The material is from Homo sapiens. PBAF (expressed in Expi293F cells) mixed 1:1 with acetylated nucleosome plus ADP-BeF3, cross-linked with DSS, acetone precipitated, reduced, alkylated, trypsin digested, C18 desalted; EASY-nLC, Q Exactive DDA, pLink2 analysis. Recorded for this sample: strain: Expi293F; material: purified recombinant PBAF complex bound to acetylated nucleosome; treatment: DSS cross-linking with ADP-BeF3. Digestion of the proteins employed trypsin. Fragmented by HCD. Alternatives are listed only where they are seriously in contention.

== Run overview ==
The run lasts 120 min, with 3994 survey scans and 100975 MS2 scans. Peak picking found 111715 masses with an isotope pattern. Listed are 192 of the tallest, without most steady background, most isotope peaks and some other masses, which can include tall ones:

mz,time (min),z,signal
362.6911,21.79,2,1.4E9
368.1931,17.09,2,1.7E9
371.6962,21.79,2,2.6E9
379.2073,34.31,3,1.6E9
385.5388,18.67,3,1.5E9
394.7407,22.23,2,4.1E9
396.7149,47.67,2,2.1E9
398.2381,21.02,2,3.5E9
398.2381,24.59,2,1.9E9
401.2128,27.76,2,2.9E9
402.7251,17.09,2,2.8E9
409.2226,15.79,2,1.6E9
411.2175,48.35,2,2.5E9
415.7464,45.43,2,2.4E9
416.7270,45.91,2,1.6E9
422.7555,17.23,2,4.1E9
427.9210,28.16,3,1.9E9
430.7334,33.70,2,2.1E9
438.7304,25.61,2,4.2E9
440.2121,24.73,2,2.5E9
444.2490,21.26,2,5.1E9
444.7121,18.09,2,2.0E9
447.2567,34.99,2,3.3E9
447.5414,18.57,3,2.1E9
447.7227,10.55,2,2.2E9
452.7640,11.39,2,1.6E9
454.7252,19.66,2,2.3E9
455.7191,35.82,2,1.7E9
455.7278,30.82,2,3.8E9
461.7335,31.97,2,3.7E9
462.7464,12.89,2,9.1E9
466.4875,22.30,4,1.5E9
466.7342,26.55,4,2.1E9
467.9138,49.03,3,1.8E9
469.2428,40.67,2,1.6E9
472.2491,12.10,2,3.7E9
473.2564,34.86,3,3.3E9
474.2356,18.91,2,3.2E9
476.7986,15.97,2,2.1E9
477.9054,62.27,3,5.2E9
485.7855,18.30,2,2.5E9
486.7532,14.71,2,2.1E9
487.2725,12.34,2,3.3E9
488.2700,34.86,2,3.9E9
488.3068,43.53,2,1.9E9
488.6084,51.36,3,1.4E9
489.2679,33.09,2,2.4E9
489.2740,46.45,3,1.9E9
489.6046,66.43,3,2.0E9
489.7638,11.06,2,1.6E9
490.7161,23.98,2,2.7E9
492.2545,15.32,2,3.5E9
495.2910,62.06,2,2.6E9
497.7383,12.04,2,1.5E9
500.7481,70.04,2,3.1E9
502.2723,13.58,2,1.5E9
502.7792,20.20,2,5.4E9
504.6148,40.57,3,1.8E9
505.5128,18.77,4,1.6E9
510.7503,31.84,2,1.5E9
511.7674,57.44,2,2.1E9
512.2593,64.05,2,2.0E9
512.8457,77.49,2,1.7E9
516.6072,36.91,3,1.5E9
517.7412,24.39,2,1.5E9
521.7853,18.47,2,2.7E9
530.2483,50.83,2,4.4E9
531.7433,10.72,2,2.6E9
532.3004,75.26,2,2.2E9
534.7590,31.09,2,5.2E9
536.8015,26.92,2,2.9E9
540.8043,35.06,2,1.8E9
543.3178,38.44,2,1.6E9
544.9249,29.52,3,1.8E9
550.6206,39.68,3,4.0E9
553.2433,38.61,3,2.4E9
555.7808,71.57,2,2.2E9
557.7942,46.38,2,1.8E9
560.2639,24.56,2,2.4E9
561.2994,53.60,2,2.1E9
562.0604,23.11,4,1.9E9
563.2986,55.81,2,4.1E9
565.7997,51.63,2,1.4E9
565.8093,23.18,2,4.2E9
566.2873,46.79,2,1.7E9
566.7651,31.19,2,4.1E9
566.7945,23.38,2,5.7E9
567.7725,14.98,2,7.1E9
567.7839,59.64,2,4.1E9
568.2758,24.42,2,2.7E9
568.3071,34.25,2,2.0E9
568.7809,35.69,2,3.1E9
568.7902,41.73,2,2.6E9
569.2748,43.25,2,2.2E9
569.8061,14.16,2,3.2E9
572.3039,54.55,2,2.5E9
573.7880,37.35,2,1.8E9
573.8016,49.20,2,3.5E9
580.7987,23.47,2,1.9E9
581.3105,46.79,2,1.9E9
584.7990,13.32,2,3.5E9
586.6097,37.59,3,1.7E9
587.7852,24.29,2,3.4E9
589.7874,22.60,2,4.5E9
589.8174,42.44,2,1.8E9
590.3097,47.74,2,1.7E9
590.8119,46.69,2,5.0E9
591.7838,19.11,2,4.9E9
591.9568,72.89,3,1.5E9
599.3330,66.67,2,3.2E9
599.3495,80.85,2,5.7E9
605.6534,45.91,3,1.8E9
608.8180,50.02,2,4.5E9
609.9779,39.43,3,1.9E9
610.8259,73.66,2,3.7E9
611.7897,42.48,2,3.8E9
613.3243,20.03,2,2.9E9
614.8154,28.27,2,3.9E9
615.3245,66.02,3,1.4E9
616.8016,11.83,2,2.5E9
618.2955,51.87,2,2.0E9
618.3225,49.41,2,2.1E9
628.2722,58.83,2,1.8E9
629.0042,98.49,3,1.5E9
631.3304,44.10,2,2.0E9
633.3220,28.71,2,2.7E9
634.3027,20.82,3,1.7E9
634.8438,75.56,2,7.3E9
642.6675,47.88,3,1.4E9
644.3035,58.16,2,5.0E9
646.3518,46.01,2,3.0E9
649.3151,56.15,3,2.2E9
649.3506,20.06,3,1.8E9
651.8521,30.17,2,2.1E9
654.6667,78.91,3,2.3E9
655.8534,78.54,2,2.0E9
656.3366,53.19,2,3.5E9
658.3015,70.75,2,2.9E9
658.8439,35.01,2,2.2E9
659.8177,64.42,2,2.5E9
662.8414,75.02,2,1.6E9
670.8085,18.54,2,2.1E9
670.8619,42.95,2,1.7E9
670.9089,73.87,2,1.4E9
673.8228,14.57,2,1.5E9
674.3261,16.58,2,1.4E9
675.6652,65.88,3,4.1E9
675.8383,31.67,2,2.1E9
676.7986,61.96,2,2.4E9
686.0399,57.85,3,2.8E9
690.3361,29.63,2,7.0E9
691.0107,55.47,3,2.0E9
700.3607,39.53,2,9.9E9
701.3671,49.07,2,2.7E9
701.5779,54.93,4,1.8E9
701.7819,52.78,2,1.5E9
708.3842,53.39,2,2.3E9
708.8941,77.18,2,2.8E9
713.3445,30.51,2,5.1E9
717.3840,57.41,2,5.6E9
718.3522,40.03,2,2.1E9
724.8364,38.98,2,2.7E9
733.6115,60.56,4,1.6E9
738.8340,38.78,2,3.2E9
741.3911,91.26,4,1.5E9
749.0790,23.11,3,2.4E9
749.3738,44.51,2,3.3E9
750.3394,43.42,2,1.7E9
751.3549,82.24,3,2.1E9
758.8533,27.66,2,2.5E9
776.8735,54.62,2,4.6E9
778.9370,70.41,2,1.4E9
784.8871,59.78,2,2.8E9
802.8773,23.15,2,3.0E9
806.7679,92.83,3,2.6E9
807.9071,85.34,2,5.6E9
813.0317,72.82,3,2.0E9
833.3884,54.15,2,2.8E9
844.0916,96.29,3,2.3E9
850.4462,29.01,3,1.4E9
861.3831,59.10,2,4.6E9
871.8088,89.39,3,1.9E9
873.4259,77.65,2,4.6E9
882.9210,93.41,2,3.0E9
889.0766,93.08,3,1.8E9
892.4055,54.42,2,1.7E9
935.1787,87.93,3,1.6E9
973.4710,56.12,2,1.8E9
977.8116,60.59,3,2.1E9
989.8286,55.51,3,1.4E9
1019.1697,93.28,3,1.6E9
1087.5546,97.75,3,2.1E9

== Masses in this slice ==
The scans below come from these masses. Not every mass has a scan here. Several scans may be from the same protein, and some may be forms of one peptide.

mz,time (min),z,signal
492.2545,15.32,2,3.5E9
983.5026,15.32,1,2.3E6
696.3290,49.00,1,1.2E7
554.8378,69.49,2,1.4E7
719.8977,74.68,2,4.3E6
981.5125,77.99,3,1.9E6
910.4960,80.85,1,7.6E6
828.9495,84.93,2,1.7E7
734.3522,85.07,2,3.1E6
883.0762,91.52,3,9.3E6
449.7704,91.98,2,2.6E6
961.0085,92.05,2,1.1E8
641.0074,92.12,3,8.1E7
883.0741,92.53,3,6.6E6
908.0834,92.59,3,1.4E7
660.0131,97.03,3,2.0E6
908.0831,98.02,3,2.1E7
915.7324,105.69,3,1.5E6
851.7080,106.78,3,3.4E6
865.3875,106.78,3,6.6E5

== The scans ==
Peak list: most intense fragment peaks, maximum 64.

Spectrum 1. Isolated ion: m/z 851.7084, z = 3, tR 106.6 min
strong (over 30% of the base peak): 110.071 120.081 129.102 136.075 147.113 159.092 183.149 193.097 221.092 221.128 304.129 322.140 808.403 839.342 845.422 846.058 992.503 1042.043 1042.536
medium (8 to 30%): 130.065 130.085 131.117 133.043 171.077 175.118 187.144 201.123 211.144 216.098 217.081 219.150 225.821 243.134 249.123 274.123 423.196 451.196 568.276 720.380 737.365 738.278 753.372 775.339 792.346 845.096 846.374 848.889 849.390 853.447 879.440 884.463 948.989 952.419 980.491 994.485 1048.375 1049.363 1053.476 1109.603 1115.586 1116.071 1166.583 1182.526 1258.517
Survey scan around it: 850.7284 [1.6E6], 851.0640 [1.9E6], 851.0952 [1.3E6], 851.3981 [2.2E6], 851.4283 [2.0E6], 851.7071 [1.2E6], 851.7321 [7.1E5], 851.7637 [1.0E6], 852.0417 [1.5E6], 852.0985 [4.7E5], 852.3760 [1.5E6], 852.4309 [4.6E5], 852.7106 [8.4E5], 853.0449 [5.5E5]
Candidate sequences:
1. NTGDADQWC[Carbamidomethyl]PLLETLTDAEM[Oxidation]EK - 90%
From: SWI/SNF-related matrix-associated actin-dependent regulator of chromatin subfamily B member 1 (SMARCB1, Q12824)
Annotation:
839.342,y7
147.113,y1
159.092,immonium W
129.102,y1-H2O
1048.375,b9
133.043,immonium C(cam)
1182.526,y10
130.085,y1-NH3
1053.476,y9
423.196,y3
216.098,b2
952.419,y8
1258.517,b11
753.372,y13^2
Likely interfering peptide: LC[Carbamidomethyl]YVALDFEQEMATAASSSSLEK (3+, m/z 850.73): b2 274.123, y7 737.365, y8 808.403, y9 879.440, y10 980.491

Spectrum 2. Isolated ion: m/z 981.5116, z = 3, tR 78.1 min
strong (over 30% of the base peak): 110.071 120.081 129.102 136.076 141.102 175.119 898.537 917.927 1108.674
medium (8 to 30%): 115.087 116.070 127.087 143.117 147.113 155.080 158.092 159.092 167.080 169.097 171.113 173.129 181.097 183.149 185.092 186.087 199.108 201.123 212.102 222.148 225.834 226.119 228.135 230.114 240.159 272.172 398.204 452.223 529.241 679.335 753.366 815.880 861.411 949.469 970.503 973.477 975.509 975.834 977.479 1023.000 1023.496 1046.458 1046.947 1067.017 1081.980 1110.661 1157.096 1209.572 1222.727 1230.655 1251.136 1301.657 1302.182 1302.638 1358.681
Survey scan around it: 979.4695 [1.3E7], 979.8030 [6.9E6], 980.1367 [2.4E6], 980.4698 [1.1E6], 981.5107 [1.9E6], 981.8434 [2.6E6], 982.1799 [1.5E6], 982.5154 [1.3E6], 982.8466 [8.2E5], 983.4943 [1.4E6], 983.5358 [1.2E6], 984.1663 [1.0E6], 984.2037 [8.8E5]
Candidate sequences:
1. GQLSWHQK[Carbamidomethyl]TYAFSENPLPTVEIAIR - 20%
2. GQLSWH[Carbamidomethyl]QKTYAFSENPLPTVEIAIR - 15%
From: SWI/SNF-related matrix-associated actin-dependent regulator of chromatin subfamily B member 1 (SMARCB1, Q12824), if the peptide is right
Annotation, taking the likeliest candidate:
898.537,y8
110.071,immonium H
175.119,y1
120.081,immonium F
1108.674,y10
136.076,immonium Y
917.927,b15^2
975.834,prec-NH3^3
186.087,b2
1023.496,b17^2 13C
1222.727,y11
1023.000,b17^2
212.102,int. NP
199.108,int. PT
201.123,int. LS
158.092,a2
181.097,int. PT-H2O
159.092,immonium W
171.113,int. PT-CO
679.335,b11^2
975.509,prec-H2O^3
173.129,int. LS-CO

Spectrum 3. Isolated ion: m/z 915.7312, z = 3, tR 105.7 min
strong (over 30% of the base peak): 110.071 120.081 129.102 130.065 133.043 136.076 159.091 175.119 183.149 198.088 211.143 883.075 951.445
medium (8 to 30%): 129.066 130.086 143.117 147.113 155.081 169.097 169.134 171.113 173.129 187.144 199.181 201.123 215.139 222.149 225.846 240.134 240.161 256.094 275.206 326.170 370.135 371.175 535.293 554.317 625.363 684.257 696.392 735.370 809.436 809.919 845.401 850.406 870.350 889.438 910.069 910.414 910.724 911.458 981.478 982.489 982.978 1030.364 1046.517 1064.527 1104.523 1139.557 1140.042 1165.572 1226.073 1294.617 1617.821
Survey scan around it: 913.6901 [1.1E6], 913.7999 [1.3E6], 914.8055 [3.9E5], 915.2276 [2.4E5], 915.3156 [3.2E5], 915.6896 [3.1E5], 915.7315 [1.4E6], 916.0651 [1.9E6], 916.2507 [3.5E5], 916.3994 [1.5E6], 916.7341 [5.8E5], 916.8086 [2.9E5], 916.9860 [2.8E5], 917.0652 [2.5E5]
Candidate sequences:
1. NT[Phospho]GDADQWC[Carbamidomethyl]PLLETLTDAEMEKK - 95%
From: SWI/SNF-related matrix-associated actin-dependent regulator of chromatin subfamily B member 1 (SMARCB1, Q12824)
Annotation:
883.075,prec-H3PO4^3
129.102,y1-H2O
159.091,immonium W
951.445,y8
133.043,immonium C(cam)
198.088,b2-H3PO4
889.438,y15^2
809.436,y14^2
147.113,y1
1294.617,y11
735.370,y6
1617.821,y14
910.069,prec-NH3^3
1139.557,y19^2
275.206,y2
370.135,b4-H3PO4
684.257,b7-H3PO4
371.175,int. C[Carbamidomethyl]PL
1165.572,y10
130.086,y1-NH3
870.350,b8-H3PO4
982.489,y16^2
1030.364,b9-H3PO4
850.406,y7
535.293,y4
554.317,int. PLLET
1064.527,y9
1046.517,y17^2

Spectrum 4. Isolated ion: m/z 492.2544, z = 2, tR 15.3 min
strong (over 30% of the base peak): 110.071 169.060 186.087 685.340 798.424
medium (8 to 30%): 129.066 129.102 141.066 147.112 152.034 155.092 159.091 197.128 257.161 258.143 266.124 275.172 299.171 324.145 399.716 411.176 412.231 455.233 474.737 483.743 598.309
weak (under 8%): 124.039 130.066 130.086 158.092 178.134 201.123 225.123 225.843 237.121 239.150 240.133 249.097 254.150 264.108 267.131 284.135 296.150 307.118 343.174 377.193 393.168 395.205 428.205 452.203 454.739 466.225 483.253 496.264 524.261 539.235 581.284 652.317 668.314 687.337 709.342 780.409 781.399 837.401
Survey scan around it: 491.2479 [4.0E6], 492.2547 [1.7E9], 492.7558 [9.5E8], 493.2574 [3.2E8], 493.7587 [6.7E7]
Candidate sequences:
1. GQLSWHQK - 99%
From: SWI/SNF-related matrix-associated actin-dependent regulator of chromatin subfamily B member 1 (SMARCB1, Q12824)
Annotation:
186.087,b2
169.060,b2-NH3
110.071,immonium H
685.340,y5
798.424,y6
412.231,y3
266.124,int. HQ
258.143,y2-NH3
159.091,immonium W
257.161,y2-H2O
483.743,prec-NH3^2
275.172,y2
411.176,int. SWH
598.309,y4
324.145,int. WH
129.102,y1-H2O
399.716,y6^2
299.171,b3
147.112,y1
455.233,y7-NH3^2
130.086,y1-NH3
709.342,b6
158.092,a2
539.235,int. SWHQ
393.168,int. SWH-H2O
524.261,int. LSWH
668.314,y5-NH3
781.399,y6-NH3
454.739,y7-H2O^2
452.203,int. WHQ
837.401,b7
483.253,prec-H2O^2
296.150,int. WH-CO
343.174,y5^2
581.284,y4-NH3
780.409,y6-H2O
201.123,int. LS
395.205,y3-NH3

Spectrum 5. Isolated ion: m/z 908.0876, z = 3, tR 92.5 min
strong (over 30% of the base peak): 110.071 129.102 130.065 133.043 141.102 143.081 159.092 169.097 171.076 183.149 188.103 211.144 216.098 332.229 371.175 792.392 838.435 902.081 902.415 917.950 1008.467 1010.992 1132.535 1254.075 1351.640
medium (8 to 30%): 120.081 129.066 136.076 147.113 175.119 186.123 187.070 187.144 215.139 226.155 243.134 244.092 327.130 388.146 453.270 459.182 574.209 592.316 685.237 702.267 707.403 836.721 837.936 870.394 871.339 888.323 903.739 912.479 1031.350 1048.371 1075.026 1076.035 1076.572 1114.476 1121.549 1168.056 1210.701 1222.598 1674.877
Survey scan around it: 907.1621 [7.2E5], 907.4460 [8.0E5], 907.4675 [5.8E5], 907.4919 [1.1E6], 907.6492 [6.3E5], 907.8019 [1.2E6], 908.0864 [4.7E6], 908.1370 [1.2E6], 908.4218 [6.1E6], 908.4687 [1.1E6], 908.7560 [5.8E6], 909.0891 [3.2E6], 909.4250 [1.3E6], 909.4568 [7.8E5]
Relative to scan 1, the neutral mass is about 169.14 Da heavier. The peaks in common include that scan's b2, b9 and y1. Moved by the same mass, divided by the ion's charge: that scan's y7 to 1008.467 (y8 here), y8 to 1121.549 (y9 here), y9 to 1222.598 (y10 here), y10 to 1351.640 (y11 here), y13^2 to 837.936 (y14^2 here).
Candidate sequences:
1. NTGDADQWC[Carbamidomethyl]PLLETLTDAEMEK[Carbamidomethyl]K - 85%
From: SWI/SNF-related matrix-associated actin-dependent regulator of chromatin subfamily B member 1 (SMARCB1, Q12824)
Annotation:
902.415,prec-NH3^3
216.098,b2
188.103,a2
159.092,immonium W
183.149,int. PL-CO
1008.467,y8
332.229,y2
211.144,int. PL
902.081,prec-H2O^3
917.950,y15^2
129.102,y1-H2O
133.043,immonium C(cam)
1010.992,y16^2
792.392,y6
1254.075,y21^2
1132.535,y18^2
371.175,int. C[Carbamidomethyl]PL
838.435,y14^2 13C
1351.640,y11
1222.598,y10
244.092,int. DQ
592.316,y4
187.144,int. TL-CO
837.936,y14^2
702.267,b7
1168.056,y19^2
388.146,b4
1121.549,y9
215.139,int. TL
1674.877,y14
574.209,b6
459.182,b5
1048.371,b9
147.113,y1
243.134,int. LE
453.270,int. PLLE
1075.026,y17^2
187.070,int. DA
1031.350,b9-NH3
685.237,b7-NH3

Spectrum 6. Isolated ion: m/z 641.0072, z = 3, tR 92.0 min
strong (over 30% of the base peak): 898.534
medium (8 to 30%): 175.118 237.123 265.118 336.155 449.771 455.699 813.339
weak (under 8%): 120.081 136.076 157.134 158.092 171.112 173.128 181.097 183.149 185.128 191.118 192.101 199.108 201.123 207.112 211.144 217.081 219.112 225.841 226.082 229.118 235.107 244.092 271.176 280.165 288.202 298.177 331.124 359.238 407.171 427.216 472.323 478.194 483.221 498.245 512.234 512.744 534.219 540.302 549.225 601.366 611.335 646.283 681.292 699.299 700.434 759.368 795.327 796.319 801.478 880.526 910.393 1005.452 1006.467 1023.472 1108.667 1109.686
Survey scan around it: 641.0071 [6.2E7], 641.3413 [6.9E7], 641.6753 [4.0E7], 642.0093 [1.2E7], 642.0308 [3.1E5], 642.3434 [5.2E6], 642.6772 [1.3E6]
Candidate sequences:
1. TYAFSENPLPTVEIAIR - 99%
From: SWI/SNF-related matrix-associated actin-dependent regulator of chromatin subfamily B member 1 (SMARCB1, Q12824)
Annotation:
898.534,y8
237.123,a2
813.339,b7
449.771,y8^2
265.118,b2
336.155,b3
175.118,y1
796.319,b7-NH3
910.393,b8
427.216,int. PTVE
199.108,int. PT
183.149,int. PL-CO
801.478,y7
700.434,y6
472.323,y4
601.366,y5
880.526,y8-H2O
136.076,immonium Y
331.124,int. SEN
120.081,immonium F
795.327,b7-H2O
181.097,int. PT-H2O
171.112,int. PT-CO
1108.667,y10
359.238,y3
280.165,int. PTV-H2O
1023.472,b9
235.107,int. YA
681.292,b6-H2O
191.118,int. AF-CO
483.221,b4
478.194,int. FSEN
173.128,int. TV-CO
611.335,int. PTVEIA
244.092,int. EN
219.112,int. AF
288.202,y2
699.299,b6
201.123,int. TV
271.176,y2-NH3
158.092,y1-NH3
217.081,int. SE
540.302,int. PTVEI
298.177,int. PTV
229.118,int. VE
226.082,int. EN-H2O
207.112,int. YA-CO
211.144,int. PL
157.134,int. IA-CO
185.128,int. IA

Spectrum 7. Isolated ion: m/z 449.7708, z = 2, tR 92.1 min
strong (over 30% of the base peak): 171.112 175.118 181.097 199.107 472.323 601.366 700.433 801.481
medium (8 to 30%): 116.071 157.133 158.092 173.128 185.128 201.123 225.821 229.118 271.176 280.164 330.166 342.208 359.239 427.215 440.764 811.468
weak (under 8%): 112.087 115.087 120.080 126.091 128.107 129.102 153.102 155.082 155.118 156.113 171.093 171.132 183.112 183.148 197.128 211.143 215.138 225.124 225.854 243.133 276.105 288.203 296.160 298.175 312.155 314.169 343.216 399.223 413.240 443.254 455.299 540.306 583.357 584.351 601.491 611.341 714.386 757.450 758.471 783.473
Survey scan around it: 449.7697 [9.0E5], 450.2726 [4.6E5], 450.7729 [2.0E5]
Against scan 6, this peptide measures about 1022.47 Da lighter. Shared peaks include that scan's y1, y2, y3, y4, y5, y6 and y7.
Candidate sequences:
1. PTVEIAIR - 99%
From: SWI/SNF-related matrix-associated actin-dependent regulator of chromatin subfamily B member 1 (SMARCB1, Q12824)
Annotation:
700.433,y6
801.481,y7
171.112,a2
601.366,y5
199.107,b2
175.118,y1
181.097,b2-H2O
472.323,y4
173.128,int. TV-CO
201.123,int. TV
157.133,int. IA-CO
359.239,y3
229.118,int. VE
280.164,b3-H2O
330.166,int. TVE
271.176,y2-NH3
185.128,int. IA
158.092,y1-NH3
427.215,b4
440.764,prec-H2O^2
215.138,int. EI-CO
288.203,y2
243.133,int. EI
298.175,b3
314.169,int. EIA
583.357,y5-H2O
783.473,y7-H2O
183.112,int. TV-H2O
413.240,int. VEIA
112.087,immonium R-NH3
399.223,a4
296.160,int. EIA-H2O
540.306,b5
455.299,y4-NH3
611.341,b6
225.124,int. EI-H2O
312.155,int. TVE-H2O

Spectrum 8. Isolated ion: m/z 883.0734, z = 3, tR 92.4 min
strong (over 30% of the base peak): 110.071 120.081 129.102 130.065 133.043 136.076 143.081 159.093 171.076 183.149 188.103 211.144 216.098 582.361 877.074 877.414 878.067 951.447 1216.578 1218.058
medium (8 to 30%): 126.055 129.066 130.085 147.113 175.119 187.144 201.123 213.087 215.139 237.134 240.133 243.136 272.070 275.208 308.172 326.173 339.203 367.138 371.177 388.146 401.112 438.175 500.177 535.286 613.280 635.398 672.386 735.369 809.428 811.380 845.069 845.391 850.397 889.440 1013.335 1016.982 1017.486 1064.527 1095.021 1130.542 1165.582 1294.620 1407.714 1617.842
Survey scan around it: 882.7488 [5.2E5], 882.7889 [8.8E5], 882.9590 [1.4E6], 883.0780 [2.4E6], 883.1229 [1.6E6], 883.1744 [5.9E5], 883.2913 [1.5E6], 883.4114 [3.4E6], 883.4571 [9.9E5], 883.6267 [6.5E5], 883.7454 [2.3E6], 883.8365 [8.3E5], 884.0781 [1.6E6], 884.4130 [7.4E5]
Compared with scan 5, the neutral mass is about 75.04 Da lighter. The peaks in common include scan 5's b2, b4 and y1. Shifted by that mass, divided by the ion's charge: scan 5's y18^2 to 1095.021, y19^2 to 1130.542, y21^2 to 1216.578.
Candidate sequences:
1. NTGDAD[Dehydrated]QWC[Carbamidomethyl]PLLETLTDAEMEKK - 85%
From: SWI/SNF-related matrix-associated actin-dependent regulator of chromatin subfamily B member 1 (SMARCB1, Q12824)
Annotation:
877.414,prec-H2O^3 13C
129.102,y1-H2O
216.098,b2
188.103,a2
159.093,immonium W
1216.578,y21^2
877.074,prec-H2O^3
951.447,y8
133.043,immonium C(cam)
147.113,y1
1165.582,y10
1294.620,y11
735.369,y6
809.428,y14^2
275.208,y2
1617.842,y14
371.177,int. C[Carbamidomethyl]PL
850.397,y7
1064.527,y9
1130.542,y19^2
889.440,y15^2
811.380,y21^3
535.286,y4
1095.021,y18^2
130.085,y1-NH3
1013.335,b9-NH3
1407.714,y12
388.146,b4

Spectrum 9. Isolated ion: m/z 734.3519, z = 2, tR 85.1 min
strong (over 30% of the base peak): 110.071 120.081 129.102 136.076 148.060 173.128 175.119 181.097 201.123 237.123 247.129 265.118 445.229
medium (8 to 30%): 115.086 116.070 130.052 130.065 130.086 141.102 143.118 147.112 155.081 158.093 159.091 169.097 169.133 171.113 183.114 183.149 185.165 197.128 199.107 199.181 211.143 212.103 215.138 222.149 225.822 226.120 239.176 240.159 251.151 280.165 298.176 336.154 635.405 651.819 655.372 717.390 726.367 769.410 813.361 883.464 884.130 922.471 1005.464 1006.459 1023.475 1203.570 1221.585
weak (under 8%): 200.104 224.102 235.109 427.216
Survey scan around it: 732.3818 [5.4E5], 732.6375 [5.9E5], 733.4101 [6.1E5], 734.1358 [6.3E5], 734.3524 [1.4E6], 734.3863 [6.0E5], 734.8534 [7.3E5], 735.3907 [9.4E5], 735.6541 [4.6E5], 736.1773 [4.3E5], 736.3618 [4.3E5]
Relative to scan 6, this peptide measures about 453.31 Da lighter. Recurring here: that scan's b2, b3 and b9. Shifted by that mass: scan 6's y5 to 148.060 (y1 here), y6 to 247.129 (y2 here), y8 to 445.229 (y4 here), y10 to 655.372 (y6 here).
Candidate sequences:
1. TYAFSENPLPTVE - 99%
From: SWI/SNF-related matrix-associated actin-dependent regulator of chromatin subfamily B member 1 (SMARCB1, Q12824)
Annotation:
445.229,y4
136.076,immonium Y
237.123,a2
120.081,immonium F
148.060,y1
247.129,y2
265.118,b2
1023.475,b9
336.154,b3
280.165,int. PTV-H2O
1006.459,b9-NH3
1005.464,b9-H2O
655.372,y6
769.410,y7
298.176,int. PTV
1221.585,b11
130.052,y1-H2O
427.216,y4-H2O

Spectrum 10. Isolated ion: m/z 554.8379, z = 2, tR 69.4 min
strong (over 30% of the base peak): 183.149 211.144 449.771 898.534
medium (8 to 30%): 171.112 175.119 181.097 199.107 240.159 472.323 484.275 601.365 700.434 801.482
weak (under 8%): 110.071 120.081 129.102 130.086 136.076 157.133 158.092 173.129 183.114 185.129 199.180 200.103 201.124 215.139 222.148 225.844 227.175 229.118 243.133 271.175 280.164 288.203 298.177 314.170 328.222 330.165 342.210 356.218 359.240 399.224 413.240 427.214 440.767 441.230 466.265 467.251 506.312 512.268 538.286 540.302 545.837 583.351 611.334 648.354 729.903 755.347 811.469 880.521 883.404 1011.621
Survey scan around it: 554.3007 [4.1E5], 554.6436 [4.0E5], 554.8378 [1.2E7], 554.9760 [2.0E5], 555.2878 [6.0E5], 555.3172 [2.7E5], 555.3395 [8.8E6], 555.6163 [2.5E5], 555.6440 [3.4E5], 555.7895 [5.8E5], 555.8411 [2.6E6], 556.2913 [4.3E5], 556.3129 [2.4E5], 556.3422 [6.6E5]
Against scan 7, this peptide measures about 210.13 Da heavier. Recurring here: scan 7's y1, y2, y3, y4, y5, y6 and y7.
Candidate sequences:
1. PLPTVEIAIR - 99%
From: SWI/SNF-related matrix-associated actin-dependent regulator of chromatin subfamily B member 1 (SMARCB1, Q12824)
Annotation:
898.534,y8
449.771,y8^2
183.149,a2
211.144,b2
801.482,y7
700.434,y6
601.365,y5
199.107,int. PT
175.119,y1
171.112,int. PT-CO
472.323,y4
181.097,int. PT-H2O
280.164,int. PTV-H2O
359.240,y3
201.124,int. TV
173.129,int. TV-CO
229.118,int. VE
342.210,y3-NH3
298.177,int. PTV
506.312,y9^2
157.133,int. IA-CO
1011.621,y9
330.165,int. TVE
271.175,y2-NH3
880.521,y8-H2O
158.092,y1-NH3
185.129,int. IA
545.837,prec-H2O^2
215.139,int. EI-CO
540.302,int. PTVEI
440.767,y8-H2O^2
413.240,int. VEIA
288.203,y2
314.170,int. EIA
583.351,y5-H2O
611.334,int. PTVEIA
183.114,int. TV-H2O
243.133,int. EI

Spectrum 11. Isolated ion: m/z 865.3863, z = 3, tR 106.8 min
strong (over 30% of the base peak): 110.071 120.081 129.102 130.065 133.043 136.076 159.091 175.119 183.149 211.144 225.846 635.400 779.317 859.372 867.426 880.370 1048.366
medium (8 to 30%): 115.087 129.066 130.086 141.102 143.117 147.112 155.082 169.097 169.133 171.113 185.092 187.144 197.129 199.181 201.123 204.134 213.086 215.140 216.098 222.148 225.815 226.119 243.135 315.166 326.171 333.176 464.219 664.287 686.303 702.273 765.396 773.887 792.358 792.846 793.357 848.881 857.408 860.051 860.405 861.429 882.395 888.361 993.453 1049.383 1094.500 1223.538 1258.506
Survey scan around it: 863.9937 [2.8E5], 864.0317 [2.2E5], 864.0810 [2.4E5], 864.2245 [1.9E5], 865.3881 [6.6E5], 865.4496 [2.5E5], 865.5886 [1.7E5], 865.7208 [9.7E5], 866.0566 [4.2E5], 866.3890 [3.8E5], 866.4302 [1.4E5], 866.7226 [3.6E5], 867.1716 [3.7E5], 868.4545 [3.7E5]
Candidate sequences:
1. NTGDADQWC[Carbamidomethyl]PLLETLTDAEME[Carbamidomethyl]K - 40%
From: SWI/SNF-related matrix-associated actin-dependent regulator of chromatin subfamily B member 1 (SMARCB1, Q12824), if the peptide is right
Annotation:
880.370,y7
159.091,immonium W
859.372,prec-H2O^3
129.102,y1-H2O
779.317,y6
1048.366,b9
133.043,immonium C(cam)
993.453,y8
1223.538,y10
1094.500,y9
216.098,b2
464.219,y3
130.086,y1-NH3
664.287,y5
1258.506,b11
147.112,y1
773.887,y13^2
333.176,y2
702.273,b7
315.166,y2-H2O
888.361,b8

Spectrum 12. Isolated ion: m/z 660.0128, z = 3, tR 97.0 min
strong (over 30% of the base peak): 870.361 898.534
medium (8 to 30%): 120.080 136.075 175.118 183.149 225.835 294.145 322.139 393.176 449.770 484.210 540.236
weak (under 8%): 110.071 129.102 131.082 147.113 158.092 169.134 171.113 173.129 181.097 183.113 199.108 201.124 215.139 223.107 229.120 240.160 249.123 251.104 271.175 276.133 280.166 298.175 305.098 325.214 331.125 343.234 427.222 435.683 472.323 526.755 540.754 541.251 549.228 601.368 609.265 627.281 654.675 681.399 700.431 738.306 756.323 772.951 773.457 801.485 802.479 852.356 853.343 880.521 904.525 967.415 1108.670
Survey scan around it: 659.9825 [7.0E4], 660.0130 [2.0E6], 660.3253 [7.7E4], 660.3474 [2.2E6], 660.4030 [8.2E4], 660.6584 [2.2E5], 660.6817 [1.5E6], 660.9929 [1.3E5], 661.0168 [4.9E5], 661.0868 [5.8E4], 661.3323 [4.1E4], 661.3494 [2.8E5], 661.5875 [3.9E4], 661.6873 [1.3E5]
Against scan 6, this peptide measures about 57.02 Da heavier. Shared peaks include scan 6's y1, y4, y5, y6, y7, y8, y8^2 and y10. Moved by the same mass: scan 6's b2 to 322.139, b3 to 393.176, b6 to 756.323, b7 to 870.361, b8 to 967.415.
Candidate sequences:
1. [Carbamidomethyl]-TYAFSENPLPTVEIAIR - 60%
From: SWI/SNF-related matrix-associated actin-dependent regulator of chromatin subfamily B member 1 (SMARCB1, Q12824), if the peptide is right
Annotation:
898.534,y8
870.361,b7
294.145,a2
393.176,b3
449.770,y8^2
322.139,b2
136.075,immonium Y
175.118,y1
120.080,immonium F
472.323,y4
131.082,a1
801.485,y7
171.113,int. PT-CO
880.521,y8-H2O
700.431,y6
158.092,y1-NH3
181.097,int. PT-H2O
201.124,int. TV
199.108,int. PT
738.306,b6-H2O
609.265,b5-H2O
601.368,y5
756.323,b6
627.281,b5
967.415,b8
183.113,int. TV-H2O
173.129,int. TV-CO
331.125,int. SEN
280.166,int. PTV-H2O
298.175,int. PTV
853.343,b7-NH3
271.175,y2-NH3
1108.670,y10
852.356,b7-H2O
229.120,int. VE

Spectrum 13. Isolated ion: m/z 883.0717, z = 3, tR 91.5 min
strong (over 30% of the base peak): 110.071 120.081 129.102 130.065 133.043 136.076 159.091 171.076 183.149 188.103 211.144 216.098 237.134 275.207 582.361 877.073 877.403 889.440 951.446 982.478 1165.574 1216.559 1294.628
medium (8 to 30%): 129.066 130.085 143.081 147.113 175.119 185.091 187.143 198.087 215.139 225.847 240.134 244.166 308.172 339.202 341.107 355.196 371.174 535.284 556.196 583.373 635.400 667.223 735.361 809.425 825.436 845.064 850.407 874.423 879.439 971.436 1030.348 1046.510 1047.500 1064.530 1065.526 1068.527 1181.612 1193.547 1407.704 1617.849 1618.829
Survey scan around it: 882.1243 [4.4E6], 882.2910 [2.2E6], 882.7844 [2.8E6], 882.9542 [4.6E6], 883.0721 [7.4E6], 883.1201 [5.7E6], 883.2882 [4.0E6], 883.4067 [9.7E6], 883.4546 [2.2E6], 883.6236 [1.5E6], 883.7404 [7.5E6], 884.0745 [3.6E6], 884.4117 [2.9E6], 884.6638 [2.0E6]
Candidate sequences:
1. NTGDAD[Dehydrated]QWC[Carbamidomethyl]PLLETLTDAEMEKK - 45%
2. NTGD[Dehydrated]ADQWC[Carbamidomethyl]PLLETLTDAEMEKK - 45%
From: SWI/SNF-related matrix-associated actin-dependent regulator of chromatin subfamily B member 1 (SMARCB1, Q12824)
Annotation, taking the likeliest candidate:
877.403,prec-NH3^3
159.091,immonium W
129.102,y1-H2O
183.149,int. PL-CO
188.103,a2
216.098,b2
1216.559,y21^2
877.073,prec-H2O^3
211.144,int. PL
951.446,y8
133.043,immonium C(cam)
889.440,y15^2
275.207,y2
1294.628,y11
982.478,y16^2
1165.574,y10
147.113,y1
371.174,int. C[Carbamidomethyl]PL
850.407,y7
809.425,y14^2
1617.849,y14
1046.510,y17^2
1065.526,y9 13C
215.139,int. TL
1407.704,y12
1064.530,y9
845.064,y22^3
1047.500,y9-NH3
130.085,y1-NH3
187.143,int. TL-CO
198.087,b2-H2O
556.196,b6
341.107,int. GDAD[Dehydrated]

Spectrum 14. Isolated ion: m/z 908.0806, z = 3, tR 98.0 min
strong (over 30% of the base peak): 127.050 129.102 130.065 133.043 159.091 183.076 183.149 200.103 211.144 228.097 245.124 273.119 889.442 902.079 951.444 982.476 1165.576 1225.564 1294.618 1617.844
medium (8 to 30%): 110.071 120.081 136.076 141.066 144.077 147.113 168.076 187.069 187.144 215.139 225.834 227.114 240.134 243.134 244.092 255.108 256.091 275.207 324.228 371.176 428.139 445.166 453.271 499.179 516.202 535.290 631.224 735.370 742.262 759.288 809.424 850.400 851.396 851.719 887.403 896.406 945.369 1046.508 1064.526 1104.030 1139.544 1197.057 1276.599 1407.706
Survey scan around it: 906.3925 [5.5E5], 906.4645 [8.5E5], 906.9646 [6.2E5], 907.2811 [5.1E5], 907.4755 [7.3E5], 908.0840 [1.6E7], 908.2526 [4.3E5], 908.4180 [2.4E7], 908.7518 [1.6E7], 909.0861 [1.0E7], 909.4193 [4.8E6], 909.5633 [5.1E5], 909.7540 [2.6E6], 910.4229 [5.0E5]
Candidate sequences:
1. [Carbamidomethyl]-NTGDADQWC[Carbamidomethyl]PLLETLTDAEMEKK - 40%
From: SWI/SNF-related matrix-associated actin-dependent regulator of chromatin subfamily B member 1 (SMARCB1, Q12824), if the peptide is right
Annotation:
273.119,b2
1225.564,y21^2
159.091,immonium W
129.102,y1-H2O
183.149,int. PL-CO
133.043,immonium C(cam)
211.144,int. PL
902.079,prec-H2O^3
1617.844,y14
245.124,a2
951.444,y8
889.442,y15^2
1294.618,y11
982.476,y16^2
1165.576,y10
735.370,y6
759.288,b7
1104.030,y18^2
144.077,a1
371.176,int. C[Carbamidomethyl]PL
445.166,b4
809.424,y14^2
275.207,y2
244.092,int. DQ
1407.706,y12
1064.526,y9
1046.508,y17^2
516.202,b5
535.290,y4
147.113,y1
631.224,b6
850.400,y7
428.139,b4-NH3
945.369,b8
255.108,b2-H2O
1139.544,y19^2
215.139,int. TL
453.271,int. PLLE
187.144,int. TL-CO
1197.057,y20^2
1276.599,y11-H2O
187.069,int. DA
742.262,b7-NH3
324.228,int. PLL
256.091,b2-NH3
499.179,b5-NH3
243.134,int. LE

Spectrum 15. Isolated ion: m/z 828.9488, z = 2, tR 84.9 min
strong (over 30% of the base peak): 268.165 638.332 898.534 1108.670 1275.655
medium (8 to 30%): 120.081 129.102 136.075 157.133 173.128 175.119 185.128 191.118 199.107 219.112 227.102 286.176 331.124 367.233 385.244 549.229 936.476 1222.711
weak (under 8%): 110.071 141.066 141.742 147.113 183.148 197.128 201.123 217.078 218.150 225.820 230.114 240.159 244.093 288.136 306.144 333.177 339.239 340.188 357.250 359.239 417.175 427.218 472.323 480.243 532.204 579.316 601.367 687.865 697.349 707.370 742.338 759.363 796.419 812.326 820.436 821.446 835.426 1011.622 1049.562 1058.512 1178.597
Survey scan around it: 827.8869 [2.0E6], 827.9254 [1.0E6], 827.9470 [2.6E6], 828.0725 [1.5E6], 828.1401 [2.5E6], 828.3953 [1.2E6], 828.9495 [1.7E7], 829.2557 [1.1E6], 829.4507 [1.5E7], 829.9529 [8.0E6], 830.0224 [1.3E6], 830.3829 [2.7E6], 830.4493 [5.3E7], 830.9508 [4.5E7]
Relative to scan 6, this peptide measures about 264.12 Da lighter. Recurring here: scan 6's y1, y3, y4, y5, y8 and y10. Shifted by that mass: scan 6's b7 to 549.229 (b5 here), b9 to 759.363 (b7 here).
Candidate sequences:
1. AFSENPLPTVEIAIR - 99%
From: SWI/SNF-related matrix-associated actin-dependent regulator of chromatin subfamily B member 1 (SMARCB1, Q12824)
Annotation:
898.534,y8
1108.670,y10
120.081,immonium F
191.118,a2
175.119,y1
549.229,b5
219.112,b2
1222.711,y11
331.124,int. SEN
759.363,b7
427.218,int. PTVE
1011.622,y9
532.204,b5-NH3
472.323,y4
288.136,b3-H2O
306.144,b3
359.239,y3
820.436,prec-NH3^2
417.175,b4-H2O
601.367,y5
742.338,b7-NH3

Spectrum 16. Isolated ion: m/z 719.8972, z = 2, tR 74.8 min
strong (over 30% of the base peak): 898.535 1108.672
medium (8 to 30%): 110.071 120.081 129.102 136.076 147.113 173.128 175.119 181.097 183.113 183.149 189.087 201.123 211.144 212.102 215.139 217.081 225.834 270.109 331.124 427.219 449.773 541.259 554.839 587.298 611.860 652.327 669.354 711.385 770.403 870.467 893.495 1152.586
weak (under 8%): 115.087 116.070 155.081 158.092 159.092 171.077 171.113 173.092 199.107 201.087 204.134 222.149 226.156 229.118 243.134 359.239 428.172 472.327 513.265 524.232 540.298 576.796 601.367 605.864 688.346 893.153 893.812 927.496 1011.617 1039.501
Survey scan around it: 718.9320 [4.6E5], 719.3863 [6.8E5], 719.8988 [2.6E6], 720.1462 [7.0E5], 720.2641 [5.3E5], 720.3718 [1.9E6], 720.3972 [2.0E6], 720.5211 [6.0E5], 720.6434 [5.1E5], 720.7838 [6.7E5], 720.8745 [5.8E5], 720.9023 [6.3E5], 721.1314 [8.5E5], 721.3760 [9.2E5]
Against scan 15, the neutral mass is about 218.10 Da lighter. Recurring here: that scan's y1, y3, y4, y5, y8, y9 and y10. Moved by the same mass: that scan's b5 to 331.124 (b3 here), b7 to 541.259 (b5 here).
Candidate sequences:
1. SENPLPTVEIAIR - 99%
From: SWI/SNF-related matrix-associated actin-dependent regulator of chromatin subfamily B member 1 (SMARCB1, Q12824)
Annotation:
898.535,y8
1108.672,y10
175.119,y1
217.081,b2
331.124,b3
189.087,a2
183.149,int. PL-CO
201.123,int. TV
611.860,y11^2
215.139,int. EI-CO
554.839,y10^2
427.219,int. PTVE
541.259,b5
183.113,int. TV-H2O
711.385,prec-NH3^2
181.097,int. PT-H2O
173.128,int. TV-CO
449.773,y8^2
212.102,int. NP
211.144,int. PL
513.265,a5
171.113,int. PT-CO
199.107,int. PT
229.118,int. VE
472.327,y4
601.367,y5
1011.617,y9
243.134,int. EI
524.232,b5-NH3
359.239,y3
158.092,y1-NH3

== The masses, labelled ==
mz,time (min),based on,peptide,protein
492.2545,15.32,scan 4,GQLSWHQK,SMARCB1
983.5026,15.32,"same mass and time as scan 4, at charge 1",GQLSWHQK,SMARCB1
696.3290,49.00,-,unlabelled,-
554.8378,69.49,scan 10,PLPTVEIAIR,SMARCB1
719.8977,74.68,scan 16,SENPLPTVEIAIR,SMARCB1
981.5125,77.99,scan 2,GQLSWHQK[Carbamidomethyl]TYAFSENPLPTVEIAIR (only a guess),"SMARCB1, if the peptide is right"
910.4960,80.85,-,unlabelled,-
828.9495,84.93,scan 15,AFSENPLPTVEIAIR,SMARCB1
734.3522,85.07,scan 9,TYAFSENPLPTVE,SMARCB1
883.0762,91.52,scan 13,NTGDAD[Dehydrated]QWC[Carbamidomethyl]PLLETLTDAEMEKK (site uncertain),SMARCB1
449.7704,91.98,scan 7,PTVEIAIR,SMARCB1
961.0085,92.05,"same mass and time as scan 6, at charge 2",TYAFSENPLPTVEIAIR,SMARCB1
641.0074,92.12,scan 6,TYAFSENPLPTVEIAIR,SMARCB1
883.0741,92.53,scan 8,NTGDAD[Dehydrated]QWC[Carbamidomethyl]PLLETLTDAEMEKK,SMARCB1
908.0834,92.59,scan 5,NTGDADQWC[Carbamidomethyl]PLLETLTDAEMEK[Carbamidomethyl]K,SMARCB1
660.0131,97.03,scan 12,[Carbamidomethyl]-TYAFSENPLPTVEIAIR (uncertain),"SMARCB1, if the peptide is right"
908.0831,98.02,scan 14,[Carbamidomethyl]-NTGDADQWC[Carbamidomethyl]PLLETLTDAEMEKK (only a guess),"SMARCB1, if the peptide is right"
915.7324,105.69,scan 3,NT[Phospho]GDADQWC[Carbamidomethyl]PLLETLTDAEMEKK,SMARCB1
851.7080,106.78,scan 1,NTGDADQWC[Carbamidomethyl]PLLETLTDAEM[Oxidation]EK,SMARCB1
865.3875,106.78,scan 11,NTGDADQWC[Carbamidomethyl]PLLETLTDAEME[Carbamidomethyl]K (only a guess),"SMARCB1, if the peptide is right"

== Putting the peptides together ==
- Scans 1, 3, 4, 5, 6, 7, 8, 9, 10, 13, 15 and 16: 9 peptides of SWI/SNF-related matrix-associated actin-dependent regulator of chromatin subfamily B member 1 (SMARCB1, Q12824). These scans cover residues 317-364 of its 385 residues. Scans 2, 11, 12 and 14 may belong here too.